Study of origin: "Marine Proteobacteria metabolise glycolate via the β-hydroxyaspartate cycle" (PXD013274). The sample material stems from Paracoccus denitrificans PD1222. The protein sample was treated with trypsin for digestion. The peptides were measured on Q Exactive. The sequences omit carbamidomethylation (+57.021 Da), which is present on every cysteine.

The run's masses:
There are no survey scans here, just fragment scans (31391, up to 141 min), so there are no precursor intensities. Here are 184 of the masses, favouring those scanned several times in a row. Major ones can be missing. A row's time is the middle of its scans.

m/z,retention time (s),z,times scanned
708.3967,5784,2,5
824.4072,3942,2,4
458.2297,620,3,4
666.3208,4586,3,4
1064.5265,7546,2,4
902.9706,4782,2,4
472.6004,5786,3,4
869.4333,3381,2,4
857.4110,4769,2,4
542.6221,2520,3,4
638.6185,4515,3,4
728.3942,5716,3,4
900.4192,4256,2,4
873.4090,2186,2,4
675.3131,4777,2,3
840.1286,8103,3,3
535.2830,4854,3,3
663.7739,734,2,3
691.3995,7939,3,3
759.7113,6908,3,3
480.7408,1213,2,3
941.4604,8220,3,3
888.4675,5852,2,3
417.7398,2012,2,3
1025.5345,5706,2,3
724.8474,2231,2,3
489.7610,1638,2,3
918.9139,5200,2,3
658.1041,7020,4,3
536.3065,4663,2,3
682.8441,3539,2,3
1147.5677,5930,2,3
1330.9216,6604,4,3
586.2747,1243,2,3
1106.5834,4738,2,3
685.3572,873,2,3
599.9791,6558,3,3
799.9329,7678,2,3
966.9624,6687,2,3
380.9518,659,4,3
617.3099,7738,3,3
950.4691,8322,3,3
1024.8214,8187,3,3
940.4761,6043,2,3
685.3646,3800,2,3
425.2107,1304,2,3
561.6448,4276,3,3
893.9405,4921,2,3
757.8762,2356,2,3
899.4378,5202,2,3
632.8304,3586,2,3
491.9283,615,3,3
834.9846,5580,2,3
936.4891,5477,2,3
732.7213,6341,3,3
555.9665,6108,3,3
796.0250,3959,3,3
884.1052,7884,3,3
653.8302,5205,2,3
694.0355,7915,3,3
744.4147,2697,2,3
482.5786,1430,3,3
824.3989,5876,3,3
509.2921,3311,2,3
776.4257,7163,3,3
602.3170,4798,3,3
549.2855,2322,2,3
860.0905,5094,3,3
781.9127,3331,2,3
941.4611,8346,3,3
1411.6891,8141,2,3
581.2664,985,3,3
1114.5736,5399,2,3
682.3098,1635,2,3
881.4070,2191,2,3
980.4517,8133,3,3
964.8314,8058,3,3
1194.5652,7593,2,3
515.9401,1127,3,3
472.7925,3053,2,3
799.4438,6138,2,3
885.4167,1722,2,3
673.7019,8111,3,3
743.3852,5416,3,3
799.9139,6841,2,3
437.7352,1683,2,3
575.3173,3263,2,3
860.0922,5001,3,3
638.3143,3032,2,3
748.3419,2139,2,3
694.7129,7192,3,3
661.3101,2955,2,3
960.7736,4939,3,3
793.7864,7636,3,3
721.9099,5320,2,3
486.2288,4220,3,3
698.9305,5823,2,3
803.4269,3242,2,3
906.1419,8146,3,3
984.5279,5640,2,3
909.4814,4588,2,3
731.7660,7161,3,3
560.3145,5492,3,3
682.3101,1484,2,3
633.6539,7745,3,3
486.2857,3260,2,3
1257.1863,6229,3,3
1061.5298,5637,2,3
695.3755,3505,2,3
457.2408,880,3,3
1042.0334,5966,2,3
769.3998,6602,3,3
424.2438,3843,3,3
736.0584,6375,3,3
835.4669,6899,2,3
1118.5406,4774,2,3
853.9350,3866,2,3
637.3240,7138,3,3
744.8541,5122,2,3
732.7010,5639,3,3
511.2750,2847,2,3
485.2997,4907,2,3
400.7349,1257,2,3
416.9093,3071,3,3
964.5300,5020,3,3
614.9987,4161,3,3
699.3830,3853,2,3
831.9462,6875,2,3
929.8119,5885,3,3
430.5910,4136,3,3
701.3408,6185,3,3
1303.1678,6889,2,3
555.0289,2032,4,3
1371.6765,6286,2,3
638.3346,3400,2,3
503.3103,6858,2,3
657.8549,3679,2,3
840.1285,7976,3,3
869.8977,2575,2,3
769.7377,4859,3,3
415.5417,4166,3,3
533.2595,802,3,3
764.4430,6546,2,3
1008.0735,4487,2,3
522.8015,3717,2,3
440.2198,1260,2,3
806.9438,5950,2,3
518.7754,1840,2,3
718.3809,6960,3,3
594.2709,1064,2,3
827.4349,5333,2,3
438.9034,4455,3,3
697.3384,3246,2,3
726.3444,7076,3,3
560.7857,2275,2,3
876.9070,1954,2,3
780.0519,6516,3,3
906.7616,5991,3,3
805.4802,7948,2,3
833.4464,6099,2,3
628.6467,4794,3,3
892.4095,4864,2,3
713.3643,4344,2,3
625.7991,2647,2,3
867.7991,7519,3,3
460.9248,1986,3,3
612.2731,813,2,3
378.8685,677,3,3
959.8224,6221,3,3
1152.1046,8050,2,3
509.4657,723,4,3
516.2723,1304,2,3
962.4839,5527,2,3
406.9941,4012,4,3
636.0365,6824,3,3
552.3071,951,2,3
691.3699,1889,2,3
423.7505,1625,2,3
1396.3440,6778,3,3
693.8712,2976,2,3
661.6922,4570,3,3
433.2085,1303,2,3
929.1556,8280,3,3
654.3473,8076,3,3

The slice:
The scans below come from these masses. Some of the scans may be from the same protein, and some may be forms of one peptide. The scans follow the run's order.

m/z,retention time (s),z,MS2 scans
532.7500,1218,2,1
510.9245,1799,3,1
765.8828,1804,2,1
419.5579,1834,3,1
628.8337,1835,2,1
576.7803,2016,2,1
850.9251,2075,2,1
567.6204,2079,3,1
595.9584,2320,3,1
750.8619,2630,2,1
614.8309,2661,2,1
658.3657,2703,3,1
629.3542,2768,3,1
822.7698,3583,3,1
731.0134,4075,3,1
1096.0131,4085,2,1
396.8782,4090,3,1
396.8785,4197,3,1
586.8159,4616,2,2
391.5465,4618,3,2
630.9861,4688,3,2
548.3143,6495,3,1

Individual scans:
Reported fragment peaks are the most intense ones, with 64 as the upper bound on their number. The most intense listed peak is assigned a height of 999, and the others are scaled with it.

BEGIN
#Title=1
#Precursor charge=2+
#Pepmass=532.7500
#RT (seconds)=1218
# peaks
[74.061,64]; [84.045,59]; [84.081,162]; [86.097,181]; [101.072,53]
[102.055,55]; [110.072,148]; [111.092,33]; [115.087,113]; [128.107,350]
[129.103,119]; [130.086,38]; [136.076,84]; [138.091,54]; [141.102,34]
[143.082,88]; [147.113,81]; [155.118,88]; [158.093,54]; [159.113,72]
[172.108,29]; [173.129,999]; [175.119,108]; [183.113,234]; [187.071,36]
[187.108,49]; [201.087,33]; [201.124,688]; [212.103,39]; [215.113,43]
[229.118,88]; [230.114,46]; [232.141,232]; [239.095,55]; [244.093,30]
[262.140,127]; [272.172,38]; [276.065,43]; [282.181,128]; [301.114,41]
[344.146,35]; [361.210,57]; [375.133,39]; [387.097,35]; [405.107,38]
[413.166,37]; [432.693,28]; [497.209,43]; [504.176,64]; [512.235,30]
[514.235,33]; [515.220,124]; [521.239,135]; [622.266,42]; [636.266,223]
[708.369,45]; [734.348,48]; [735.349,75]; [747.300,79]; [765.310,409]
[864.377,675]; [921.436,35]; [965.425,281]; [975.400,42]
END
Candidates, best first:
1. VTVEDCVDK [high]
Protein: DNA-directed RNA polymerase subunit omega (rpoZ, A1B1V8)
Peak assignments:
| m/z | ion |
|---|---|
| 74.061 | immonium T |
| 84.045 | immonium E-18 |
| 84.081 | immonium K-17 |
| 102.055 | immonium E |
| 129.103 | y1-18 |
| 130.086 | y1-17 |
| 147.113 | y1 |
| 173.129 | a2 |
| 183.113 | b2-18 |
| 201.124 | b2 |
| 229.118 | int(VE) |
| 262.140 | y2 |
| 276.065 | int(DC) |
| 282.181 | b3-18 |
| 344.146 | int(VED) |
| 361.210 | y3 |
| 375.133 | int(DCV) |
| 387.097 | int(EDC-18) |
| 405.107 | int(EDC) |
| 432.693 | y7(2+) |
| 504.176 | int(VEDC) |
| 521.239 | y4 |
| 636.266 | y5 |
| 747.300 | y6-18 |
| 765.310 | y6 |
| 864.377 | y7 |
| 965.425 | y8 |

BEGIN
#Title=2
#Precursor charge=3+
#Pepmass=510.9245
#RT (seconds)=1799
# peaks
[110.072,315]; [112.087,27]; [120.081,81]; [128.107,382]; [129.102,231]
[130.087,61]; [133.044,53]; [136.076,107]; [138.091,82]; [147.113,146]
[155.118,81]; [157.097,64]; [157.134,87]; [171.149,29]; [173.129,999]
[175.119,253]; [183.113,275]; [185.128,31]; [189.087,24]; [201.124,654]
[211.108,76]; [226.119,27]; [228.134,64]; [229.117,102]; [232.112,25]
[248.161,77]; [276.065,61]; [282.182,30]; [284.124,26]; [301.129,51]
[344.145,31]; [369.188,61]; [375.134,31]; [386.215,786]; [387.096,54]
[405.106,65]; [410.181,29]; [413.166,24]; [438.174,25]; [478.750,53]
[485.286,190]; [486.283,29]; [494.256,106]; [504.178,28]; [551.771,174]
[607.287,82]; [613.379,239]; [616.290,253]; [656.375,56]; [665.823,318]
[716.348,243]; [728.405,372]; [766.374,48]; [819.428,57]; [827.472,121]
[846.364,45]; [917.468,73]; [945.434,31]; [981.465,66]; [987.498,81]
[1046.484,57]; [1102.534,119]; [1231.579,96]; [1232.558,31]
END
Against scan 1, the neutral mass is about 466.27 Da heavier. Shared peaks include that scan's b2. Moved by the same mass: scan 1's y1 to 613.379 (y5 here), y2 to 728.405 (y6 here), y3 to 827.472 (y7 here), y4 to 987.498 (y8 here), y5 to 1102.534 (y9 here).
Candidates, best first:
1. VTVEDCVDKVPNR [high]
Protein: DNA-directed RNA polymerase subunit omega (rpoZ, A1B1V8)
Peak assignments:
| m/z | ion |
|---|---|
| 112.087 | immonium R-17 |
| 133.044 | immonium C(cam) |
| 173.129 | a2 |
| 175.119 | y1 |
| 183.113 | b2-18 |
| 201.124 | b2 |
| 211.108 | int(VE-18) |
| 229.117 | int(VE) |
| 276.065 | int(DC) |
| 282.182 | b3-18 |
| 344.145 | int(VED) |
| 369.188 | y3-17 |
| 375.134 | int(DCV) |
| 386.215 | y3 |
| 387.096 | int(EDC-18) |
| 405.106 | int(EDC) |
| 485.286 | y4 |
| 494.256 | y8(2+) |
| 504.178 | int(VEDC) |
| 551.771 | y9(2+) |
| 607.287 | y10-18(2+) |
| 613.379 | y5 |
| 616.290 | y10(2+) |
| 665.823 | y11(2+) |
| 716.348 | y12(2+) |
| 728.405 | y6 |
| 827.472 | y7 |
| 987.498 | y8 |
| 1046.484 | b9 |
| 1102.534 | y9 |
| 1231.579 | y10 |

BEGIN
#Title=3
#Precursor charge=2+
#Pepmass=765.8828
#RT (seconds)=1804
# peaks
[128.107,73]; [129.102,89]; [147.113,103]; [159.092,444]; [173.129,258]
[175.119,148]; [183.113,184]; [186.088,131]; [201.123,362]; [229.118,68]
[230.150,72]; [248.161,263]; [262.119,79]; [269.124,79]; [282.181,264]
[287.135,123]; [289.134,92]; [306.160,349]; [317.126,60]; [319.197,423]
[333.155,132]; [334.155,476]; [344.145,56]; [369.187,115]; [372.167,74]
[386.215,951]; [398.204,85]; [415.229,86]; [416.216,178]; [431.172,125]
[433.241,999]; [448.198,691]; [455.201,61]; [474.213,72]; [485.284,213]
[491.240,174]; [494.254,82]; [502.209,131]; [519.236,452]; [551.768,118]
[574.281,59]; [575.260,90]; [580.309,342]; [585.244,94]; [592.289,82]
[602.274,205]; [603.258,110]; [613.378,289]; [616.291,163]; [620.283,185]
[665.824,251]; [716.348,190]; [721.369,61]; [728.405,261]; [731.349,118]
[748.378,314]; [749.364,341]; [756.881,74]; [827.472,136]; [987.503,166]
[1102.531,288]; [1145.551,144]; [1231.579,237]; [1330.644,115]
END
The same neutral mass as scan 2, in a different charge state and at about the same time. Recurring here: that scan's y8, y8(2+), y9, y9(2+), y10, y10(2+), y11(2+) and y12(2+).
Candidates, best first:
1. VTVEDCVDKVPNR [high]
Protein: DNA-directed RNA polymerase subunit omega (rpoZ, A1B1V8)
Peak assignments:
| m/z | ion |
|---|---|
| 173.129 | a2 |
| 175.119 | y1 |
| 183.113 | b2-18 |
| 201.123 | b2 |
| 282.181 | b3-18 |
| 344.145 | int(VED) |
| 369.187 | y3-17 |
| 386.215 | y3 |
| 485.284 | y4 |
| 494.254 | y8(2+) |
| 551.768 | y9(2+) |
| 613.378 | y5 |
| 616.291 | y10(2+) |
| 665.824 | y11(2+) |
| 716.348 | y12(2+) |
| 728.405 | y6 |
| 756.881 | p-18(2+) |
| 827.472 | y7 |
| 987.503 | y8 |
| 1102.531 | y9 |
| 1145.551 | b10 |
| 1231.579 | y10 |
| 1330.644 | y11 |

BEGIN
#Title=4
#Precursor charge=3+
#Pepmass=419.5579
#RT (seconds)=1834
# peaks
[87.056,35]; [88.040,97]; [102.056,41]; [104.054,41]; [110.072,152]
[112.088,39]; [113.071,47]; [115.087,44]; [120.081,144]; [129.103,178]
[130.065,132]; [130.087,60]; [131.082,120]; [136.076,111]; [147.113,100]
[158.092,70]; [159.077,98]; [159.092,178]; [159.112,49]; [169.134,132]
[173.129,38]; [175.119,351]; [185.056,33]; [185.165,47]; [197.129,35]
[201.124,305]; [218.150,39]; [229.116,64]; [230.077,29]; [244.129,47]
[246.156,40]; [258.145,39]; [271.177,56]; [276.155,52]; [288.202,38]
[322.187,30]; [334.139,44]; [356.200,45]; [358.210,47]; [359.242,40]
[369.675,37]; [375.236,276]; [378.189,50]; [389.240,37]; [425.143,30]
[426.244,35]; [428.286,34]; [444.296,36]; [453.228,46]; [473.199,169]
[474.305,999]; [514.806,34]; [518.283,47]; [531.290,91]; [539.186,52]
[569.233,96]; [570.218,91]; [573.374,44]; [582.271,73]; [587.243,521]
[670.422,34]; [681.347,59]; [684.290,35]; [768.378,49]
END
Candidates, best first:
1. DNDKNPVVSLR [high]
Protein: DNA-directed RNA polymerase subunit omega (rpoZ, A1B1V8)
Peak assignments:
| m/z | ion |
|---|---|
| 87.056 | immonium N |
| 88.040 | a1 |
| 112.088 | immonium R-17 |
| 158.092 | y1-17 |
| 169.134 | int(PV-28) |
| 173.129 | int(SL-28) |
| 175.119 | y1 |
| 197.129 | int(PV) |
| 201.124 | int(SL) |
| 230.077 | b2 |
| 244.129 | int(DK) |
| 271.177 | y2-17 |
| 288.202 | y2 |
| 334.139 | b6-17(2+) |
| 358.210 | y3-17 |
| 375.236 | y3 |
| 473.199 | b4 |
| 474.305 | y4 |
| 569.233 | b5-18 |
| 570.218 | b5-17 |
| 573.374 | y5 |
| 587.243 | b5 |
| 670.422 | y6 |
| 684.290 | b6 |

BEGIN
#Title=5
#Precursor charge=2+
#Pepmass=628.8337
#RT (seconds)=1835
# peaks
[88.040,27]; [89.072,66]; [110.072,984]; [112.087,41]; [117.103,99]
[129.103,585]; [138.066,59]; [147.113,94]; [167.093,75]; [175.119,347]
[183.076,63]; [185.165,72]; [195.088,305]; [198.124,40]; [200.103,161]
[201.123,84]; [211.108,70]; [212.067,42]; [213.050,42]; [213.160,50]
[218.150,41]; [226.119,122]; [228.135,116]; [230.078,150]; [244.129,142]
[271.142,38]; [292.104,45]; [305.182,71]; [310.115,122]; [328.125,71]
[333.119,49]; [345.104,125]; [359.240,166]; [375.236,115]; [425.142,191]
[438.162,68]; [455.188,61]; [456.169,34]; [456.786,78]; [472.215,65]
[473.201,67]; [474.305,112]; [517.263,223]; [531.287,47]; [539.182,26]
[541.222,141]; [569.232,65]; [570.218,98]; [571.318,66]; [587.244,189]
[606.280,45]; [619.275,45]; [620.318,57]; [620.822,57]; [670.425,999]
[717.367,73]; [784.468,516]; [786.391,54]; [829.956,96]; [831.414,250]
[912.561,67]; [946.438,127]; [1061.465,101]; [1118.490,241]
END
Same neutral mass as scan 4, in a different charge state and at about the same time. The peaks in common include scan 4's b2, b4, b5, y1, y3, y4 and y6.
Candidates, best first:
1. DNDKNPVVSLR [high]
Protein: DNA-directed RNA polymerase subunit omega (rpoZ, A1B1V8)
Peak assignments:
| m/z | ion |
|---|---|
| 88.040 | a1 |
| 112.087 | immonium R-17 |
| 175.119 | y1 |
| 212.067 | b2-18 |
| 213.050 | b2-17 |
| 230.078 | b2 |
| 345.104 | b3 |
| 375.236 | y3 |
| 455.188 | b4-18 |
| 456.169 | b4-17 |
| 456.786 | y8(2+) |
| 472.215 | int(NDKN) |
| 473.201 | b4 |
| 474.305 | y4 |
| 569.232 | b5-18 |
| 570.218 | b5-17 |
| 571.318 | y10(2+) |
| 587.244 | b5 |
| 620.318 | p-17(2+) |
| 620.822 | p-17(2+) isotope |
| 670.425 | y6 |
| 784.468 | y7 |
| 912.561 | y8 |

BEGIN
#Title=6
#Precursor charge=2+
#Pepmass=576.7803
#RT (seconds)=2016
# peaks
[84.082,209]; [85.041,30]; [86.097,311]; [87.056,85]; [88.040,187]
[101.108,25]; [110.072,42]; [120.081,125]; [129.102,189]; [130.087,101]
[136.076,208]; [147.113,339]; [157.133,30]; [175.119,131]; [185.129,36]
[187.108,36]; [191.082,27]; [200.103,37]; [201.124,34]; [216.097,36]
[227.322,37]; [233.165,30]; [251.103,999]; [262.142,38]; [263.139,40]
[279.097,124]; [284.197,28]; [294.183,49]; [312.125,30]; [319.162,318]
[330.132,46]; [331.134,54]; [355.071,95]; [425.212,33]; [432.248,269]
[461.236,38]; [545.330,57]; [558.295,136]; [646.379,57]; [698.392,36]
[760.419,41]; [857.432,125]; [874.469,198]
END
Candidates, best first:
1. DYNNTIIGDK [high]
Protein: Transferase hexapeptide repeat containing protein (Pden_1750, A1B2V3)
Peak assignments:
| m/z | ion |
|---|---|
| 84.082 | immonium K-17 |
| 86.097 | immonium L/I |
| 87.056 | immonium N |
| 88.040 | a1 |
| 101.108 | immonium K |
| 129.102 | y1-18 |
| 130.087 | y1-17 |
| 136.076 | immonium Y |
| 147.113 | y1 |
| 216.097 | int(NT) |
| 251.103 | a2 |
| 262.142 | y2 |
| 279.097 | b2 |
| 284.197 | int(IIG) |
| 319.162 | y3 |
| 432.248 | y4 |
| 545.330 | y5 |
| 646.379 | y6 |
| 760.419 | y7 |
| 857.432 | y8-17 |
| 874.469 | y8 |

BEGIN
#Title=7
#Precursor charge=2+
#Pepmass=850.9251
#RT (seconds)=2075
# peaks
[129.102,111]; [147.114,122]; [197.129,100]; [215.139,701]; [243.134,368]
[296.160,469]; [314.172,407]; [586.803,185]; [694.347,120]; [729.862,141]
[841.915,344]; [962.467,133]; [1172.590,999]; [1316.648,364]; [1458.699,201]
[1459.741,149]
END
Candidates, best first:
1. EIAAGSPLTVDRDNDK [fairly high]
Protein: DNA-directed RNA polymerase subunit omega (rpoZ, A1B1V8)
Peak assignments:
| m/z | ion |
|---|---|
| 129.102 | y1-18 |
| 147.114 | y1 |
| 215.139 | a2 |
| 243.134 | b2 |
| 296.160 | b3-18 |
| 314.172 | b3 |
| 586.803 | y10(2+) |
| 694.347 | y13(2+) |
| 729.862 | y14(2+) |
| 841.915 | p-18(2+) |
| 962.467 | y8 |
| 1172.590 | y10 |
| 1316.648 | y12 |
| 1458.699 | y14 |

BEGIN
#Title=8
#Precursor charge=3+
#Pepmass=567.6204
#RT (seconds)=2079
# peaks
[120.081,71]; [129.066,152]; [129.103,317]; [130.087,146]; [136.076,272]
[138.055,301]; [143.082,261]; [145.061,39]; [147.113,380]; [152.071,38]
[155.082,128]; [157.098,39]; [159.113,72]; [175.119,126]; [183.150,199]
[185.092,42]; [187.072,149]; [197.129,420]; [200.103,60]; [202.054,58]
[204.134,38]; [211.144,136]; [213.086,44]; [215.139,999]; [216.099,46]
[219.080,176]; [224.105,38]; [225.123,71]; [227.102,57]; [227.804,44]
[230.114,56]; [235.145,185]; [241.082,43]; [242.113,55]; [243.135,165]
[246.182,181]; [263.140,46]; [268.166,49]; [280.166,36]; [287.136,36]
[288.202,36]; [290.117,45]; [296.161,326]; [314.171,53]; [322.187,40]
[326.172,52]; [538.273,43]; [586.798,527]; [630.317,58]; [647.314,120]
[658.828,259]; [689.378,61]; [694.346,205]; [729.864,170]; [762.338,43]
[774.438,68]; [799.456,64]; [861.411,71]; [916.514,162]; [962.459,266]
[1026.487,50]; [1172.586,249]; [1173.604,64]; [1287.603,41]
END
Same neutral mass as scan 7, at another charge and at about the same time. The peaks in common include scan 7's b2, b3, y1, y8, y10, y10(2+), y13(2+) and y14(2+).
Candidates, best first:
1. EIAAGSPLTVDRDNDK [high]
Protein: DNA-directed RNA polymerase subunit omega (rpoZ, A1B1V8)
Peak assignments:
| m/z | ion |
|---|---|
| 129.066 | int(AG) |
| 129.103 | y1-18 |
| 130.087 | y1-17 |
| 143.082 | int(AA) |
| 145.061 | int(GS) |
| 147.113 | y1 |
| 157.098 | int(SP-28) |
| 183.150 | int(PL-28) |
| 185.092 | int(SP) |
| 200.103 | int(AAG) |
| 211.144 | int(PL) |
| 215.139 | a2 |
| 216.099 | int(AGS) |
| 224.105 | int(GSP-18) |
| 225.123 | b2-18 |
| 242.113 | int(GSP) |
| 243.135 | b2 |
| 287.136 | int(AAGS) |
| 296.161 | b3-18 |
| 314.171 | b3 |
| 538.273 | y9(2+) |
| 586.798 | y10(2+) |
| 630.317 | y11(2+) |
| 647.314 | y5 |
| 658.828 | y12(2+) |
| 694.346 | y13(2+) |
| 729.864 | y14(2+) |
| 762.338 | y6 |
| 861.411 | y7 |
| 962.459 | y8 |
| 1172.586 | y10 |

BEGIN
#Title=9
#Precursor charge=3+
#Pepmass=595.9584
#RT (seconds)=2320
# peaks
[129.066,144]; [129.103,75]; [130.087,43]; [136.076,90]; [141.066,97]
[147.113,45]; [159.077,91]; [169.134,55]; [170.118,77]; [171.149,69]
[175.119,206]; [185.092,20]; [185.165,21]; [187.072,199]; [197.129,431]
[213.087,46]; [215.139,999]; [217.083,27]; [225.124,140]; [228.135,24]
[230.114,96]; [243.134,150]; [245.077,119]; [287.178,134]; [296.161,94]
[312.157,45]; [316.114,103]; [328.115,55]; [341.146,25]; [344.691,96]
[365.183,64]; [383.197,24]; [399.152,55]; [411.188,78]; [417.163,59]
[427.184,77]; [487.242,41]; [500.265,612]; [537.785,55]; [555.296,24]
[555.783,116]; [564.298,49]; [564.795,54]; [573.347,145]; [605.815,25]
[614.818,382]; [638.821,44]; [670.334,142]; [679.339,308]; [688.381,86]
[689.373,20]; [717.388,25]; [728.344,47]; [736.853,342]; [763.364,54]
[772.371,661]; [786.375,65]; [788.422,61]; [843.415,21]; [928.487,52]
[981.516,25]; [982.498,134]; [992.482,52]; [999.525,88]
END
Candidates, best first:
1. EIADETQPVDDLRER [high]
Protein: DNA-directed RNA polymerase subunit omega (rpoZ, A1B1V8)
Peak assignments:
| m/z | ion |
|---|---|
| 159.077 | int(AD-28) |
| 169.134 | int(PV-28) |
| 175.119 | y1 |
| 187.072 | int(AD) |
| 197.129 | int(PV) |
| 215.139 | a2 |
| 217.083 | int(DE-28) |
| 225.124 | b2-18 |
| 230.114 | int(TQ) |
| 243.134 | b2 |
| 245.077 | int(DE) |
| 287.178 | y4(2+) |
| 296.161 | b3-18 |
| 312.157 | int(PVD) |
| 316.114 | int(ADE) |
| 344.691 | y5(2+) |
| 411.188 | b4-18 |
| 417.163 | int(ADET) |
| 427.184 | int(PVDD) |
| 500.265 | y8(2+) |
| 555.783 | y9-17(2+) |
| 564.298 | y9(2+) |
| 564.795 | y9(2+) isotope |
| 573.347 | y4 |
| 605.815 | y10-18(2+) |
| 614.818 | y10(2+) |
| 670.334 | y11-18(2+) |
| 679.339 | y11(2+) |
| 688.381 | y5 |
| 728.344 | y12-17(2+) |
| 736.853 | y12(2+) |
| 763.364 | y13-18(2+) |
| 772.371 | y13(2+) |
| 786.375 | y6-17 |
| 981.516 | y8-18 |
| 982.498 | y8-17 |
| 999.525 | y8 |

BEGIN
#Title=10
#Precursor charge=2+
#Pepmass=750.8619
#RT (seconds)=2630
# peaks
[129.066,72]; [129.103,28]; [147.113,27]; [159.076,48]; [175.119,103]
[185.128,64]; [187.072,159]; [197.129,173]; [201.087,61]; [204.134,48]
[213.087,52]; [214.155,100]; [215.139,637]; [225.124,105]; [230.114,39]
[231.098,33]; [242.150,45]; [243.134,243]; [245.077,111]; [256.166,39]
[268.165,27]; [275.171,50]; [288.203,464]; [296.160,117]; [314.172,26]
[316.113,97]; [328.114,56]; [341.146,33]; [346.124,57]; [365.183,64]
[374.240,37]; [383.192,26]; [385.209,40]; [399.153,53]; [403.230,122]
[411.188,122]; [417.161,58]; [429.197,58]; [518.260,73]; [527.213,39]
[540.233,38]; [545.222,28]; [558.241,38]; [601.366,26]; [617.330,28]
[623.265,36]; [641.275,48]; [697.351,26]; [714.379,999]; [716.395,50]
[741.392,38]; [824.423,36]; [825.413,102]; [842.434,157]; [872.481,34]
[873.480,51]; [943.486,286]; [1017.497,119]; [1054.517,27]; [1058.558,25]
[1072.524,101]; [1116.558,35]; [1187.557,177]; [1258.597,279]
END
Compared with scan 9, the neutral mass is about 285.14 Da lighter. Shared peaks include that scan's b2 and y1. Moved by the same mass: scan 9's y4 to 288.203 (y2 here), y5 to 403.230 (y3 here), y8 to 714.379 (y6 here).
Candidates, best first:
1. EIADETQPVDDLR [high]
Protein: DNA-directed RNA polymerase subunit omega (rpoZ, A1B1V8)
Peak assignments:
| m/z | ion |
|---|---|
| 159.076 | int(AD-28) |
| 175.119 | y1 |
| 185.128 | int(IA) |
| 187.072 | int(AD) |
| 197.129 | int(PV) |
| 213.087 | int(ET-18) |
| 215.139 | a2 |
| 225.124 | b2-18 |
| 230.114 | int(TQ) |
| 231.098 | int(ET) |
| 243.134 | b2 |
| 245.077 | int(DE) |
| 288.203 | y2 |
| 296.160 | b3-18 |
| 314.172 | b3 |
| 316.113 | int(ADE) |
| 328.114 | int(DET-18) |
| 346.124 | int(DET) |
| 403.230 | y3 |
| 411.188 | b4-18 |
| 417.161 | int(ADET) |
| 429.197 | b4 |
| 518.260 | y4 |
| 540.233 | b5-18 |
| 558.241 | b5 |
| 617.330 | y5 |
| 641.275 | b6-18 |
| 697.351 | y6-17 |
| 714.379 | y6 |
| 824.423 | y7-18 |
| 825.413 | y7-17 |
| 842.434 | y7 |
| 943.486 | y8 |
| 1054.517 | y9-18 |
| 1072.524 | y9 |
| 1187.557 | y10 |
| 1258.597 | y11 |
Probable co-eluting peptide: QIAENAGVDGAVVAGK [z=2] - y1 147.113, y2 204.134, b2 242.150, y3 275.171, y4 374.240, y7 601.366, y8 716.395, y10 872.481

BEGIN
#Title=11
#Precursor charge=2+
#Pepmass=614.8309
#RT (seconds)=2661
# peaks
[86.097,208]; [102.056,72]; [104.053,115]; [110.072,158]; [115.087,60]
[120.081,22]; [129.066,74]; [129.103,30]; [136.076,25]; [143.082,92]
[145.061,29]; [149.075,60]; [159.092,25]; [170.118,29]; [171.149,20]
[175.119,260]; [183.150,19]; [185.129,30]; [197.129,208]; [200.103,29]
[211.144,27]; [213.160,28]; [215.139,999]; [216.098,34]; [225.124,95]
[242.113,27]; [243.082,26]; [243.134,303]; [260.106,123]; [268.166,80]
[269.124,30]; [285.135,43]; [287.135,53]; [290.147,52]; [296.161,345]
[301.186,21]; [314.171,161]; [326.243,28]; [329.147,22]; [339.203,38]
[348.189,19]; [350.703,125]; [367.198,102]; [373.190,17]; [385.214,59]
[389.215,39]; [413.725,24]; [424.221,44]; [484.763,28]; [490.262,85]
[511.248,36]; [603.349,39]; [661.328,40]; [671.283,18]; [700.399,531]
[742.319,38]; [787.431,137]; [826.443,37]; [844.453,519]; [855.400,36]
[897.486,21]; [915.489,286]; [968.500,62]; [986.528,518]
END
Relative to scan 7, this peptide measures about 472.19 Da lighter. Shared peaks include that scan's b2 and b3. Shifted by that mass, divided by the ion's charge: scan 7's y10 to 700.399 (y6 here), y10(2+) to 350.703 (y6(2+) here), y12 to 844.453 (y8 here), y14 to 986.528 (y10 here).
Candidates, best first:
1. EIAAGSPLTVDR [high]
Protein: DNA-directed RNA polymerase subunit omega (rpoZ, A1B1V8)
Peak assignments:
| m/z | ion |
|---|---|
| 86.097 | immonium L/I |
| 102.056 | a1 |
| 115.087 | int(AA-28) |
| 129.066 | int(AG) |
| 143.082 | int(AA) |
| 145.061 | int(GS) |
| 175.119 | y1 |
| 183.150 | int(PL-28) |
| 185.129 | int(IA) |
| 200.103 | int(AAG) |
| 211.144 | int(PL) |
| 215.139 | a2 |
| 216.098 | int(AGS) |
| 225.124 | b2-18 |
| 242.113 | int(GSP) |
| 243.134 | b2 |
| 287.135 | int(AAGS) |
| 290.147 | y2 |
| 296.161 | b3-18 |
| 314.171 | b3 |
| 350.703 | y6(2+) |
| 367.198 | b4-18 |
| 389.215 | y3 |
| 413.725 | y8-18(2+) |
| 424.221 | b5-18 |
| 484.763 | y10-18(2+) |
| 490.262 | y4 |
| 511.248 | b6-18 |
| 603.349 | y5 |
| 700.399 | y6 |
| 787.431 | y7 |
| 826.443 | y8-18 |
| 844.453 | y8 |
| 897.486 | y9-18 |
| 915.489 | y9 |
| 986.528 | y10 |
Probable co-eluting peptide: MQIIACYSNK [z=2] - b2 260.106, y3 348.189, b3 373.190, y5 671.283, y6 742.319, y7 855.400

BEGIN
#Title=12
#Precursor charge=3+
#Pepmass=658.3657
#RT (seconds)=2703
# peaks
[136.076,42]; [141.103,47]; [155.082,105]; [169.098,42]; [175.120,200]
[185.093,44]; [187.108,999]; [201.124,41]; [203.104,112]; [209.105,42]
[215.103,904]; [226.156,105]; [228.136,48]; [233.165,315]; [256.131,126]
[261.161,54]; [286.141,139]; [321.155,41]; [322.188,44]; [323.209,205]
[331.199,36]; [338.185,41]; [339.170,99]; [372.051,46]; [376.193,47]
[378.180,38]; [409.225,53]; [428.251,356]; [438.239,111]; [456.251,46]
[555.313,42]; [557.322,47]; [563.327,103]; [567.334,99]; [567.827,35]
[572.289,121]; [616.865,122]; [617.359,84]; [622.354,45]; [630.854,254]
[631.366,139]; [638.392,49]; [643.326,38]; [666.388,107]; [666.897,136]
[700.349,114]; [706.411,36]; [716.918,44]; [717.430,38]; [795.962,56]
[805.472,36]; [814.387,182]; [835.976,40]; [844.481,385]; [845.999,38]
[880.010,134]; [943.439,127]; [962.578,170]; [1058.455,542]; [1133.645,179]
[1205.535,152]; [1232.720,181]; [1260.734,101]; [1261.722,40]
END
Candidates, best first:
1. DVAPGTTVVGNPARPLPPKS [fairly high]
Protein: Transferase hexapeptide repeat containing protein (Pden_1750, A1B2V3)
Peak assignments:
| m/z | ion |
|---|---|
| 141.103 | int(AP-28) |
| 155.082 | int(PG) |
| 169.098 | int(AP) |
| 185.093 | int(TT-18) |
| 187.108 | a2 |
| 201.124 | int(TV) |
| 203.104 | int(TT) |
| 215.103 | b2 |
| 226.156 | int(PK) |
| 256.131 | int(PGT) |
| 286.141 | b3 |
| 323.209 | int(PPK) |
| 331.199 | y3 |
| 428.251 | y4 |
| 555.313 | int(PGTTVV) |
| 563.327 | y17(3+) |
| 567.334 | y11(2+) |
| 616.865 | y12(2+) |
| 638.392 | y6 |
| 666.388 | y13(2+) |
| 716.918 | y14(2+) |
| 795.962 | y16(2+) |
| 835.976 | y17-17(2+) |
| 844.481 | y17(2+) |
| 880.010 | y18(2+) |
| 962.578 | y9 |
| 1133.645 | y11 |
| 1232.720 | y12 |

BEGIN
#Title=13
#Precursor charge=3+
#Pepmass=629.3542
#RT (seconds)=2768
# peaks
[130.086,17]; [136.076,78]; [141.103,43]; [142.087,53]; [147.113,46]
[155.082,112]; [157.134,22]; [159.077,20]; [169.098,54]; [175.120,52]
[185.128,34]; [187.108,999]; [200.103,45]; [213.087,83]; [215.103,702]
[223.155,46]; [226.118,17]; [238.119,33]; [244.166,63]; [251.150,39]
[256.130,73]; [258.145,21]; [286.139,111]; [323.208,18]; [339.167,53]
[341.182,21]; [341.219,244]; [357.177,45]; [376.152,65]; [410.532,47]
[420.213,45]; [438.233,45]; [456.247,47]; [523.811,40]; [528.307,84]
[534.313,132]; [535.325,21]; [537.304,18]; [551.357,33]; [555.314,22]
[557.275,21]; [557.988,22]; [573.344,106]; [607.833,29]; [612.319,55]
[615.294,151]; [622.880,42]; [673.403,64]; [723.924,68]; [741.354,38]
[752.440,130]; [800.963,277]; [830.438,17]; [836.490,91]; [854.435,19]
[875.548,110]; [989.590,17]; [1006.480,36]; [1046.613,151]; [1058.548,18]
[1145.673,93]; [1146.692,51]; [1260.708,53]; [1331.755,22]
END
Against scan 12, this peptide measures about 87.03 Da lighter. The peaks in common include scan 12's b2 and b3. Shifted by that mass: that scan's y3 to 244.166 (y2 here), y4 to 341.219 (y3 here), y6 to 551.357 (y5 here), y9 to 875.548 (y8 here), y11 to 1046.613 (y10 here).
Candidates, best first:
1. DVAPGTTVVGNPARPLPPK [high]
Protein: Transferase hexapeptide repeat containing protein (Pden_1750, A1B2V3)
Peak assignments:
| m/z | ion |
|---|---|
| 130.086 | y1-17 |
| 141.103 | int(AP-28) |
| 147.113 | y1 |
| 155.082 | int(PG) |
| 159.077 | int(GT) |
| 169.098 | int(AP) |
| 187.108 | a2 |
| 215.103 | b2 |
| 226.118 | int(APG) |
| 238.119 | int(PGT-18) |
| 244.166 | y2 |
| 256.130 | int(PGT) |
| 258.145 | a3 |
| 286.139 | b3 |
| 323.208 | y3-18 |
| 341.219 | y3 |
| 357.177 | int(PGTT) |
| 456.247 | int(PGTTV) |
| 523.811 | y10(2+) |
| 534.313 | y16(3+) |
| 551.357 | y5 |
| 555.314 | int(PGTTVV) |
| 557.988 | y17(3+) |
| 573.344 | y11(2+) |
| 622.880 | y12(2+) |
| 673.403 | y13(2+) |
| 723.924 | y14(2+) |
| 752.440 | y15(2+) |
| 800.963 | y16(2+) |
| 836.490 | y17(2+) |
| 875.548 | y8 |
| 989.590 | y9 |
| 1046.613 | y10 |
| 1145.673 | y11 |

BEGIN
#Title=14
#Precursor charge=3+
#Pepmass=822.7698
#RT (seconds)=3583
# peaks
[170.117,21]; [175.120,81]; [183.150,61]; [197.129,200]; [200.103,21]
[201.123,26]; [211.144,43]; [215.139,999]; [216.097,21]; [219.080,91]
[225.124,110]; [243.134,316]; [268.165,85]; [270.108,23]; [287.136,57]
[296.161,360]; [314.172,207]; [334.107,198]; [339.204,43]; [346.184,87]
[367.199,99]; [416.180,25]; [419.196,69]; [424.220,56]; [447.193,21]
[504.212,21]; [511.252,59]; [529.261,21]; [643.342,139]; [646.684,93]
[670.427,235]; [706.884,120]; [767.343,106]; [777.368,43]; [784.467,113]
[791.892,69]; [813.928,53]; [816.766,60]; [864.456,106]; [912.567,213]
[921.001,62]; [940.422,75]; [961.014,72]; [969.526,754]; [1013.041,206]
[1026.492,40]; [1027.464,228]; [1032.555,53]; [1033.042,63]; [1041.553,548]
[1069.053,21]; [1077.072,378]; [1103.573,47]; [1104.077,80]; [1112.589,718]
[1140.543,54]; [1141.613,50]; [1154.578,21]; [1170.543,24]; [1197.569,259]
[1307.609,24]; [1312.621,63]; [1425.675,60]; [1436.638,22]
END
Relative to scan 8, this peptide measures about 765.45 Da heavier. Shared peaks include scan 8's b2 and b3. Shifted by that mass, divided by the ion's charge: scan 8's y1 to 912.567 (y8 here), y9(2+) to 921.001 (y16(2+) here), y10(2+) to 969.526 (y17(2+) here), y11(2+) to 1013.041 (y18(2+) here), y12(2+) to 1041.553 (y19(2+) here).
Candidates, best first:
1. EIAAGSPLTVDRDNDKNPVVSLR [high]
Protein: DNA-directed RNA polymerase subunit omega (rpoZ, A1B1V8)
Peak assignments:
| m/z | ion |
|---|---|
| 175.120 | y1 |
| 183.150 | int(PL-28) |
| 197.129 | int(PV) |
| 200.103 | int(AAG) |
| 201.123 | int(TV) |
| 211.144 | int(PL) |
| 215.139 | a2 |
| 216.097 | int(AGS) |
| 225.124 | b2-18 |
| 243.134 | b2 |
| 287.136 | int(AAGS) |
| 296.161 | b3-18 |
| 314.172 | b3 |
| 367.199 | b4-18 |
| 424.220 | b5-18 |
| 511.252 | b6-18 |
| 529.261 | b6 |
| 670.427 | y6 |
| 706.884 | y12(2+) |
| 784.467 | y7 |
| 813.928 | y14(2+) |
| 816.766 | p-18(3+) |
| 864.456 | y15(2+) |
| 912.567 | y8 |
| 921.001 | y16(2+) |
| 961.014 | y17-17(2+) |
| 969.526 | y17(2+) |
| 1013.041 | y18(2+) |
| 1032.555 | y19-18(2+) |
| 1033.042 | y19-17(2+) |
| 1041.553 | y19(2+) |
| 1077.072 | y20(2+) |
| 1104.077 | y21-17(2+) |
| 1112.589 | y21(2+) |

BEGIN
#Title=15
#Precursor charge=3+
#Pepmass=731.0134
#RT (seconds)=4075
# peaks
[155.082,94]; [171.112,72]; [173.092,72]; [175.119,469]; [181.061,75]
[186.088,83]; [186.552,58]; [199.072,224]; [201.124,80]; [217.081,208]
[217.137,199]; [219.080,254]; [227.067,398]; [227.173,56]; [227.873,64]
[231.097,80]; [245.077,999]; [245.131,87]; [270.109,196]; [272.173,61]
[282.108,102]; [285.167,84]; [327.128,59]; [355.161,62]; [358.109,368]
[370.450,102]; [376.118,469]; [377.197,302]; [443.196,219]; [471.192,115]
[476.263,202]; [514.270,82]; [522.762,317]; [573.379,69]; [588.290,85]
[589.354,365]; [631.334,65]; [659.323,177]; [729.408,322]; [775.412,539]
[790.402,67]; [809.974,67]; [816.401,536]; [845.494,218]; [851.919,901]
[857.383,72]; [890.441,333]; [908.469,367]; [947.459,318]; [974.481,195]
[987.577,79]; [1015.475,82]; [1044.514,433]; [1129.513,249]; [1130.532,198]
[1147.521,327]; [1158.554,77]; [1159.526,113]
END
Candidates, best first:
1. EDMLAGRPYNPGDGELVAMR [high]
Protein: Transferase hexapeptide repeat containing protein (Pden_1750, A1B2V3)
Peak assignments:
| m/z | ion |
|---|---|
| 155.082 | int(PG) |
| 171.112 | int(VA) |
| 175.119 | y1 |
| 217.081 | a2 |
| 217.137 | int(ML-28) |
| 227.067 | b2-18 |
| 245.077 | b2 |
| 245.131 | int(ML) |
| 270.109 | int(PGD) |
| 285.167 | int(AGR) |
| 327.128 | int(PGDG) |
| 358.109 | b3-18 |
| 376.118 | b3 |
| 377.197 | y3 |
| 471.192 | b4-18 |
| 476.263 | y4 |
| 522.762 | y10(2+) |
| 589.354 | y5 |
| 775.412 | y7 |
| 816.401 | y15(2+) |
| 851.919 | y16(2+) |
| 890.441 | y8 |
| 908.469 | y17(2+) |
| 947.459 | y9 |
| 1015.475 | b9-18 |
| 1044.514 | y10 |
| 1129.513 | b10-18 |
| 1147.521 | b10 |
| 1158.554 | y11 |

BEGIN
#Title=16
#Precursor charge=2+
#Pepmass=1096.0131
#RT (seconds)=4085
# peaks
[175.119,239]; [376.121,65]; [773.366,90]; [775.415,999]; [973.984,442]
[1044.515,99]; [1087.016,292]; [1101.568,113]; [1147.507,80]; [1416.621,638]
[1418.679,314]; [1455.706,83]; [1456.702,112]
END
The same neutral mass as scan 15, in a different charge state and at about the same time. Recurring here: scan 15's b3, y1, y7 and y10.
Candidates, best first:
1. EDMLAGRPYNPGDGELVAMR [fairly high]
Protein: Transferase hexapeptide repeat containing protein (Pden_1750, A1B2V3)
Peak assignments:
| m/z | ion |
|---|---|
| 175.119 | y1 |
| 376.121 | b3 |
| 773.366 | b7 |
| 775.415 | y7 |
| 973.984 | y18(2+) |
| 1044.515 | y10 |
| 1087.016 | p-18(2+) |
| 1416.621 | b13 |
| 1418.679 | y13 |

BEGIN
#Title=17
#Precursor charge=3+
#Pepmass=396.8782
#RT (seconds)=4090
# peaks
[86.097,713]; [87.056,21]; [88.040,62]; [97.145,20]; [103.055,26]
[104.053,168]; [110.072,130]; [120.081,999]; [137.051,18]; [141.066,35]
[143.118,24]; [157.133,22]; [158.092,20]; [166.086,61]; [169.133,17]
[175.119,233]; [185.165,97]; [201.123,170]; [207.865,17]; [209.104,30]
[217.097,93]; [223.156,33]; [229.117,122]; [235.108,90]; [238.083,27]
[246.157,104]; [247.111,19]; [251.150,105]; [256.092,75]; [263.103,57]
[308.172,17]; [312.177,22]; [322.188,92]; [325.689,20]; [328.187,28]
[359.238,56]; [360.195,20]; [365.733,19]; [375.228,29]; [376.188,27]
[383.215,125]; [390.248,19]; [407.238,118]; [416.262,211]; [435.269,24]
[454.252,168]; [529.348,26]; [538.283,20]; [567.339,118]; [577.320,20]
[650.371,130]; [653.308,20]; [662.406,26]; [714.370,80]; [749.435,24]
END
Candidates, best first:
1. FDLVM[Oxidation]LAAHR [high]
Protein: DNA-directed RNA polymerase subunit omega (rpoZ, A1B1V8)
Peak assignments:
| m/z | ion |
|---|---|
| 86.097 | immonium L/I |
| 88.040 | immonium D |
| 104.053 | immonium M |
| 110.072 | immonium H |
| 120.081 | immonium F |
| 158.092 | y1-17 |
| 175.119 | y1 |
| 201.123 | int(DL-28) |
| 209.104 | int(AH) |
| 229.117 | int(DL) |
| 235.108 | a2 |
| 247.111 | int(VM[Oxidation]) |
| 263.103 | b2 |
| 312.177 | y2 |
| 328.187 | int(DLV) |
| 360.195 | int(LVM[Oxidation]) |
| 376.188 | b3 |
| 383.215 | y3 |
| 454.252 | y4 |
| 567.339 | y5 |
| 650.371 | y6-64 |
| 714.370 | y6 |

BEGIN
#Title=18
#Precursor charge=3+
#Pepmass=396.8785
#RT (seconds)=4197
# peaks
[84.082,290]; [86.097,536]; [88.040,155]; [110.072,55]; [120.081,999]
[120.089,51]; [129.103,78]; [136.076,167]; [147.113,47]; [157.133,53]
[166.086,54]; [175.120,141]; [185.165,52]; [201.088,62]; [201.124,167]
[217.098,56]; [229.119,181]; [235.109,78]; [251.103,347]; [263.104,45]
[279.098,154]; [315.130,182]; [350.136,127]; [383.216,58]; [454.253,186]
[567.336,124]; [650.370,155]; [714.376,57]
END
The same precursor as scan 17, but 2 min later. The peaks in common include scan 17's b2, y1, y3, y4, y5 and y6.
Candidates, best first:
1. FDLVM[Oxidation]LAAHR [high]
Protein: DNA-directed RNA polymerase subunit omega (rpoZ, A1B1V8)
Peak assignments:
| m/z | ion |
|---|---|
| 86.097 | immonium L/I |
| 88.040 | immonium D |
| 110.072 | immonium H |
| 120.081 | immonium F |
| 175.120 | y1 |
| 201.124 | int(DL-28) |
| 229.119 | int(DL) |
| 235.109 | a2 |
| 263.104 | b2 |
| 383.216 | y3 |
| 454.253 | y4 |
| 567.336 | y5 |
| 714.376 | y6 |

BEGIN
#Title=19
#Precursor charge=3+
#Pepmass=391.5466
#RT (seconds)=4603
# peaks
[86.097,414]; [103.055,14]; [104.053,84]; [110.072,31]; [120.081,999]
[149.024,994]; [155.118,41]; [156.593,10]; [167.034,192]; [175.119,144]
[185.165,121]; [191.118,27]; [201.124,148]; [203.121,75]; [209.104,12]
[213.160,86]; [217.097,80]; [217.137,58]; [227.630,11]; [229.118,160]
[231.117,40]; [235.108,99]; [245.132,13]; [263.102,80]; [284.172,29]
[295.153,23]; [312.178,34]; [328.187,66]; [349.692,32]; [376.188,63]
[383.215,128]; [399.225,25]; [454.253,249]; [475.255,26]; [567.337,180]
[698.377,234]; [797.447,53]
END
Against scan 17, the neutral mass is about 15.99 Da lighter. Shared peaks include that scan's b2, b3, y1, y2, y3, y4 and y5. Shifted by that mass: that scan's y6 to 698.377.
Candidates, best first:
1. FDLVMLAAHR [high]
Protein: DNA-directed RNA polymerase subunit omega (rpoZ, A1B1V8)
Peak assignments:
| m/z | ion |
|---|---|
| 86.097 | immonium L/I |
| 104.053 | immonium M |
| 110.072 | immonium H |
| 120.081 | immonium F |
| 156.593 | y2(2+) |
| 175.119 | y1 |
| 185.165 | int(LV-28) |
| 201.124 | int(DL-28) |
| 203.121 | int(VM-28) |
| 209.104 | int(AH) |
| 213.160 | int(LV) |
| 217.137 | int(ML-28) |
| 227.630 | y4(2+) |
| 229.118 | int(DL) |
| 231.117 | int(VM) |
| 235.108 | a2 |
| 245.132 | int(ML) |
| 263.102 | b2 |
| 284.172 | y5(2+) |
| 295.153 | y2-17 |
| 312.178 | y2 |
| 328.187 | int(DLV) |
| 349.692 | y6(2+) |
| 376.188 | b3 |
| 383.215 | y3 |
| 399.225 | y7(2+) |
| 454.253 | y4 |
| 475.255 | b4 |
| 567.337 | y5 |
| 698.377 | y6 |
| 797.447 | y7 |

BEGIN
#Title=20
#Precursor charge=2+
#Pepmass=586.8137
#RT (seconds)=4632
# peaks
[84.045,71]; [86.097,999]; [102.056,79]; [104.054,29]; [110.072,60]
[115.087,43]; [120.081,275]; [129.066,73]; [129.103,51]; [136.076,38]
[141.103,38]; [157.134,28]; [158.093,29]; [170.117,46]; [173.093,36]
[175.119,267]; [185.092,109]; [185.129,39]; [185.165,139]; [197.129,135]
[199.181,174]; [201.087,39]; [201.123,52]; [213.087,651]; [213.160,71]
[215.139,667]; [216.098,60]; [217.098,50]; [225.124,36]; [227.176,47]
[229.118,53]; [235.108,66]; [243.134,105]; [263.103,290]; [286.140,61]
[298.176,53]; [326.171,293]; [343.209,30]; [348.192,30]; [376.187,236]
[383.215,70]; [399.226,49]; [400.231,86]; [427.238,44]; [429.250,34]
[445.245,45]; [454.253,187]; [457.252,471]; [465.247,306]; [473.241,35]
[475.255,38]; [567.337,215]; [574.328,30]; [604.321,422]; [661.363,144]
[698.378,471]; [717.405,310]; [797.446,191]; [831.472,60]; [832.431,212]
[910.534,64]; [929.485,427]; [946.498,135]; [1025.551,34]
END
The same neutral mass as scan 19, in a different charge state and at about the same time. The peaks in common include that scan's b4, y1, y3, y4, y5, y6, y7 and y7(2+).
Candidates, best first:
1. FDLVMLAAHR [high]
Protein: DNA-directed RNA polymerase subunit omega (rpoZ, A1B1V8)
Peak assignments:
| m/z | ion |
|---|---|
| 86.097 | immonium L/I |
| 104.054 | immonium M |
| 110.072 | immonium H |
| 120.081 | immonium F |
| 157.134 | int(LA-28) |
| 158.093 | y1-17 |
| 175.119 | y1 |
| 185.129 | int(LA) |
| 185.165 | int(LV-28) |
| 201.123 | int(DL-28) |
| 213.160 | int(LV) |
| 229.118 | int(DL) |
| 235.108 | a2 |
| 263.103 | b2 |
| 348.192 | a3 |
| 376.187 | b3 |
| 383.215 | y3 |
| 399.226 | y7(2+) |
| 454.253 | y4 |
| 475.255 | b4 |
| 567.337 | y5 |
| 698.378 | y6 |
| 797.446 | y7 |
| 910.534 | y8 |
| 1025.551 | y9 |

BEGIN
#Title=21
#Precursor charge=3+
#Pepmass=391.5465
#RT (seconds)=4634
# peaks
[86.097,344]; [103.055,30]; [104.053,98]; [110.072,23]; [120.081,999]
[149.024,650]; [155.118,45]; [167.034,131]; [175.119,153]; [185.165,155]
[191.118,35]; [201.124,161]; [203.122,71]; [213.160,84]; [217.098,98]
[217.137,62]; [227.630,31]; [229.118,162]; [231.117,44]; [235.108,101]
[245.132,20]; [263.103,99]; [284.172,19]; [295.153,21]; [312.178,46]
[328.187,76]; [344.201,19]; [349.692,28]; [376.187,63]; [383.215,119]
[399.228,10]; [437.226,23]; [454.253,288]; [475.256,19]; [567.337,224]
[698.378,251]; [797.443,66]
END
The same precursor as scan 19. Recurring here: that scan's y4, y4(2+), y5, y5(2+), y6, y6(2+), y7 and y7(2+).
Candidates, best first:
1. FDLVMLAAHR [high]
Protein: DNA-directed RNA polymerase subunit omega (rpoZ, A1B1V8)
Peak assignments:
| m/z | ion |
|---|---|
| 86.097 | immonium L/I |
| 104.053 | immonium M |
| 110.072 | immonium H |
| 120.081 | immonium F |
| 175.119 | y1 |
| 185.165 | int(LV-28) |
| 201.124 | int(DL-28) |
| 203.122 | int(VM-28) |
| 213.160 | int(LV) |
| 217.137 | int(ML-28) |
| 227.630 | y4(2+) |
| 229.118 | int(DL) |
| 231.117 | int(VM) |
| 235.108 | a2 |
| 245.132 | int(ML) |
| 263.103 | b2 |
| 284.172 | y5(2+) |
| 295.153 | y2-17 |
| 312.178 | y2 |
| 328.187 | int(DLV) |
| 344.201 | int(LVM) |
| 349.692 | y6(2+) |
| 376.187 | b3 |
| 383.215 | y3 |
| 399.228 | y7(2+) |
| 437.226 | y4-17 |
| 454.253 | y4 |
| 475.256 | b4 |
| 567.337 | y5 |
| 698.378 | y6 |
| 797.443 | y7 |

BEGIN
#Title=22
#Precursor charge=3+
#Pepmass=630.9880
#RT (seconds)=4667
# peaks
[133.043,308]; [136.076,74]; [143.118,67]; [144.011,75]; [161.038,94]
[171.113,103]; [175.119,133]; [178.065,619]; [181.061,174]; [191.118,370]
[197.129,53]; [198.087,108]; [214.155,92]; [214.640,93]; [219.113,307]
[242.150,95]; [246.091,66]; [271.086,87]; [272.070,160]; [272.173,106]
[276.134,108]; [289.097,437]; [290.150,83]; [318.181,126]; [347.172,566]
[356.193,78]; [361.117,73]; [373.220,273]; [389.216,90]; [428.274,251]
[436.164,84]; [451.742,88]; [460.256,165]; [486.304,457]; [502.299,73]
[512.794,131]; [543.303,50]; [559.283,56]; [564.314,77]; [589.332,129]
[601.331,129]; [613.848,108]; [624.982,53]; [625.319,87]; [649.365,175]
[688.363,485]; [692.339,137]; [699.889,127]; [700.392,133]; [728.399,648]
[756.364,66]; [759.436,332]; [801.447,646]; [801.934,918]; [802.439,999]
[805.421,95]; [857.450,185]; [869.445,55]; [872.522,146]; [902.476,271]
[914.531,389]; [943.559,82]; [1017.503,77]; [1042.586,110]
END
Candidates, best first:
1. CQFGTAVQLLTEDRPR [high]
Protein: Transferase hexapeptide repeat containing protein (Pden_1750, A1B2V3)
Peak assignments:
| m/z | ion |
|---|---|
| 133.043 | a1 |
| 175.119 | y1 |
| 214.640 | y3(2+) |
| 271.086 | b2-18 |
| 272.070 | b2-17 |
| 272.173 | y2 |
| 289.097 | b2 |
| 428.274 | y3 |
| 436.164 | b3 |
| 543.303 | y4 |
| 564.314 | y9(2+) |
| 613.848 | y10(2+) |
| 624.982 | p-18(3+) |
| 625.319 | p-17(3+) |
| 649.365 | y11(2+) |
| 699.889 | y12(2+) |
| 700.392 | y12(2+) isotope |
| 728.399 | y13(2+) |
| 756.364 | y6-17 |
| 801.934 | y14(2+) |
| 802.439 | y14(2+) isotope |
| 857.450 | y15-17(2+) |
| 869.445 | y7-17 |
Probable co-eluting peptide: AFQIISDIPTR [z=2] - b2 219.113, b3 347.172, y3 373.220, b4 460.256, y4 486.304, y5 601.331, y6 688.363, y7 801.447, y8 914.531, y9 1042.586

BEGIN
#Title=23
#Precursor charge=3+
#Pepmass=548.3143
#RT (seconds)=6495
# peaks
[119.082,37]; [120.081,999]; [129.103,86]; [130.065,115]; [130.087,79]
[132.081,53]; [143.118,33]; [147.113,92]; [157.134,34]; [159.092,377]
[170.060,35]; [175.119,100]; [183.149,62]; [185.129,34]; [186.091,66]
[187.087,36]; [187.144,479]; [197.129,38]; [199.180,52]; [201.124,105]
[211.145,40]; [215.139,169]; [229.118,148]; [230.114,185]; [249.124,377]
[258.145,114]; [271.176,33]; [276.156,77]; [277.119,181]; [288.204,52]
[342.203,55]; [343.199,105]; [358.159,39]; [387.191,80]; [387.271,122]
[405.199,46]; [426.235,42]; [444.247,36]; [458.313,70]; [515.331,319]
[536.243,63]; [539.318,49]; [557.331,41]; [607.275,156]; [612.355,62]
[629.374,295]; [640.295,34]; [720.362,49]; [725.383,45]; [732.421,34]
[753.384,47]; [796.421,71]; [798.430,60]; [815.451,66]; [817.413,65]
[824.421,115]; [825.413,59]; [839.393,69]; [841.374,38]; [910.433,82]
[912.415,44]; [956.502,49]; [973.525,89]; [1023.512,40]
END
Candidates, best first:
1. TLTQLLGTWNGAVIR [high]
Protein: Transferase hexapeptide repeat containing protein (Pden_1750, A1B2V3)
Peak assignments:
| m/z | ion |
|---|---|
| 159.092 | immonium W |
| 175.119 | y1 |
| 187.144 | a2 |
| 197.129 | b2-18 |
| 215.139 | b2 |
| 271.176 | y2-17 |
| 288.204 | y2 |
| 343.199 | int(LTQ) |
| 387.271 | y3 |
| 426.235 | b4-18 |
| 444.247 | b4 |
| 458.313 | y4 |
| 515.331 | y5 |
| 539.318 | b5-18 |
| 557.331 | b5 |
| 629.374 | y6 |
| 798.430 | y7-17 |
| 815.451 | y7 |
| 956.502 | y9-17 |
| 973.525 | y9 |

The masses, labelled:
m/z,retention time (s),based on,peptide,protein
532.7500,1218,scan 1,VTVEDCVDK,rpoZ
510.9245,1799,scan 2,VTVEDCVDKVPNR,rpoZ
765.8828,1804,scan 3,VTVEDCVDKVPNR,rpoZ
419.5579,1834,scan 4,DNDKNPVVSLR,rpoZ
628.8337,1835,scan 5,DNDKNPVVSLR,rpoZ
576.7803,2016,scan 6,DYNNTIIGDK,Transferase hexapeptide repeat containing protein (A1B2V3)
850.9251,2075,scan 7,EIAAGSPLTVDRDNDK,rpoZ
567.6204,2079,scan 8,EIAAGSPLTVDRDNDK,rpoZ
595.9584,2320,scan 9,EIADETQPVDDLRER,rpoZ
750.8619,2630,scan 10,EIADETQPVDDLR,rpoZ
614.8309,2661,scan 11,EIAAGSPLTVDR,rpoZ
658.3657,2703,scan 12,DVAPGTTVVGNPARPLPPKS,Transferase hexapeptide repeat containing protein (A1B2V3)
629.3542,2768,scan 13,DVAPGTTVVGNPARPLPPK,Transferase hexapeptide repeat containing protein (A1B2V3)
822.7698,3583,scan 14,EIAAGSPLTVDRDNDKNPVVSLR,rpoZ
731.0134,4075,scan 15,EDMLAGRPYNPGDGELVAMR,Transferase hexapeptide repeat containing protein (A1B2V3)
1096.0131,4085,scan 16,EDMLAGRPYNPGDGELVAMR,Transferase hexapeptide repeat containing protein (A1B2V3)
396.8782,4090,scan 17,FDLVM[Oxidation]LAAHR,rpoZ
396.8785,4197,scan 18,FDLVM[Oxidation]LAAHR,rpoZ
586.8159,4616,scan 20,FDLVMLAAHR,rpoZ
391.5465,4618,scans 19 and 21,FDLVMLAAHR,rpoZ
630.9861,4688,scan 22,CQFGTAVQLLTEDRPR,Transferase hexapeptide repeat containing protein (A1B2V3)
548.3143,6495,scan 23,TLTQLLGTWNGAVIR,Transferase hexapeptide repeat containing protein (A1B2V3)

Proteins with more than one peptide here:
- Scans 1, 2, 3, 4, 5, 7, 8, 9, 10, 11, 14, 17, 18, 19, 20 and 21: 9 peptides of DNA-directed RNA polymerase subunit omega (rpoZ, A1B1V8). These scans cover residues 4-26 and 29-66 of its 118 residues.
- Scans 6, 12, 13, 15, 16, 22 and 23: 6 peptides of Transferase hexapeptide repeat containing protein (Pden_1750, A1B2V3). These scans cover residues 5-24, 33-42, 47-61, 98-113 and 163-182 of its 182 residues.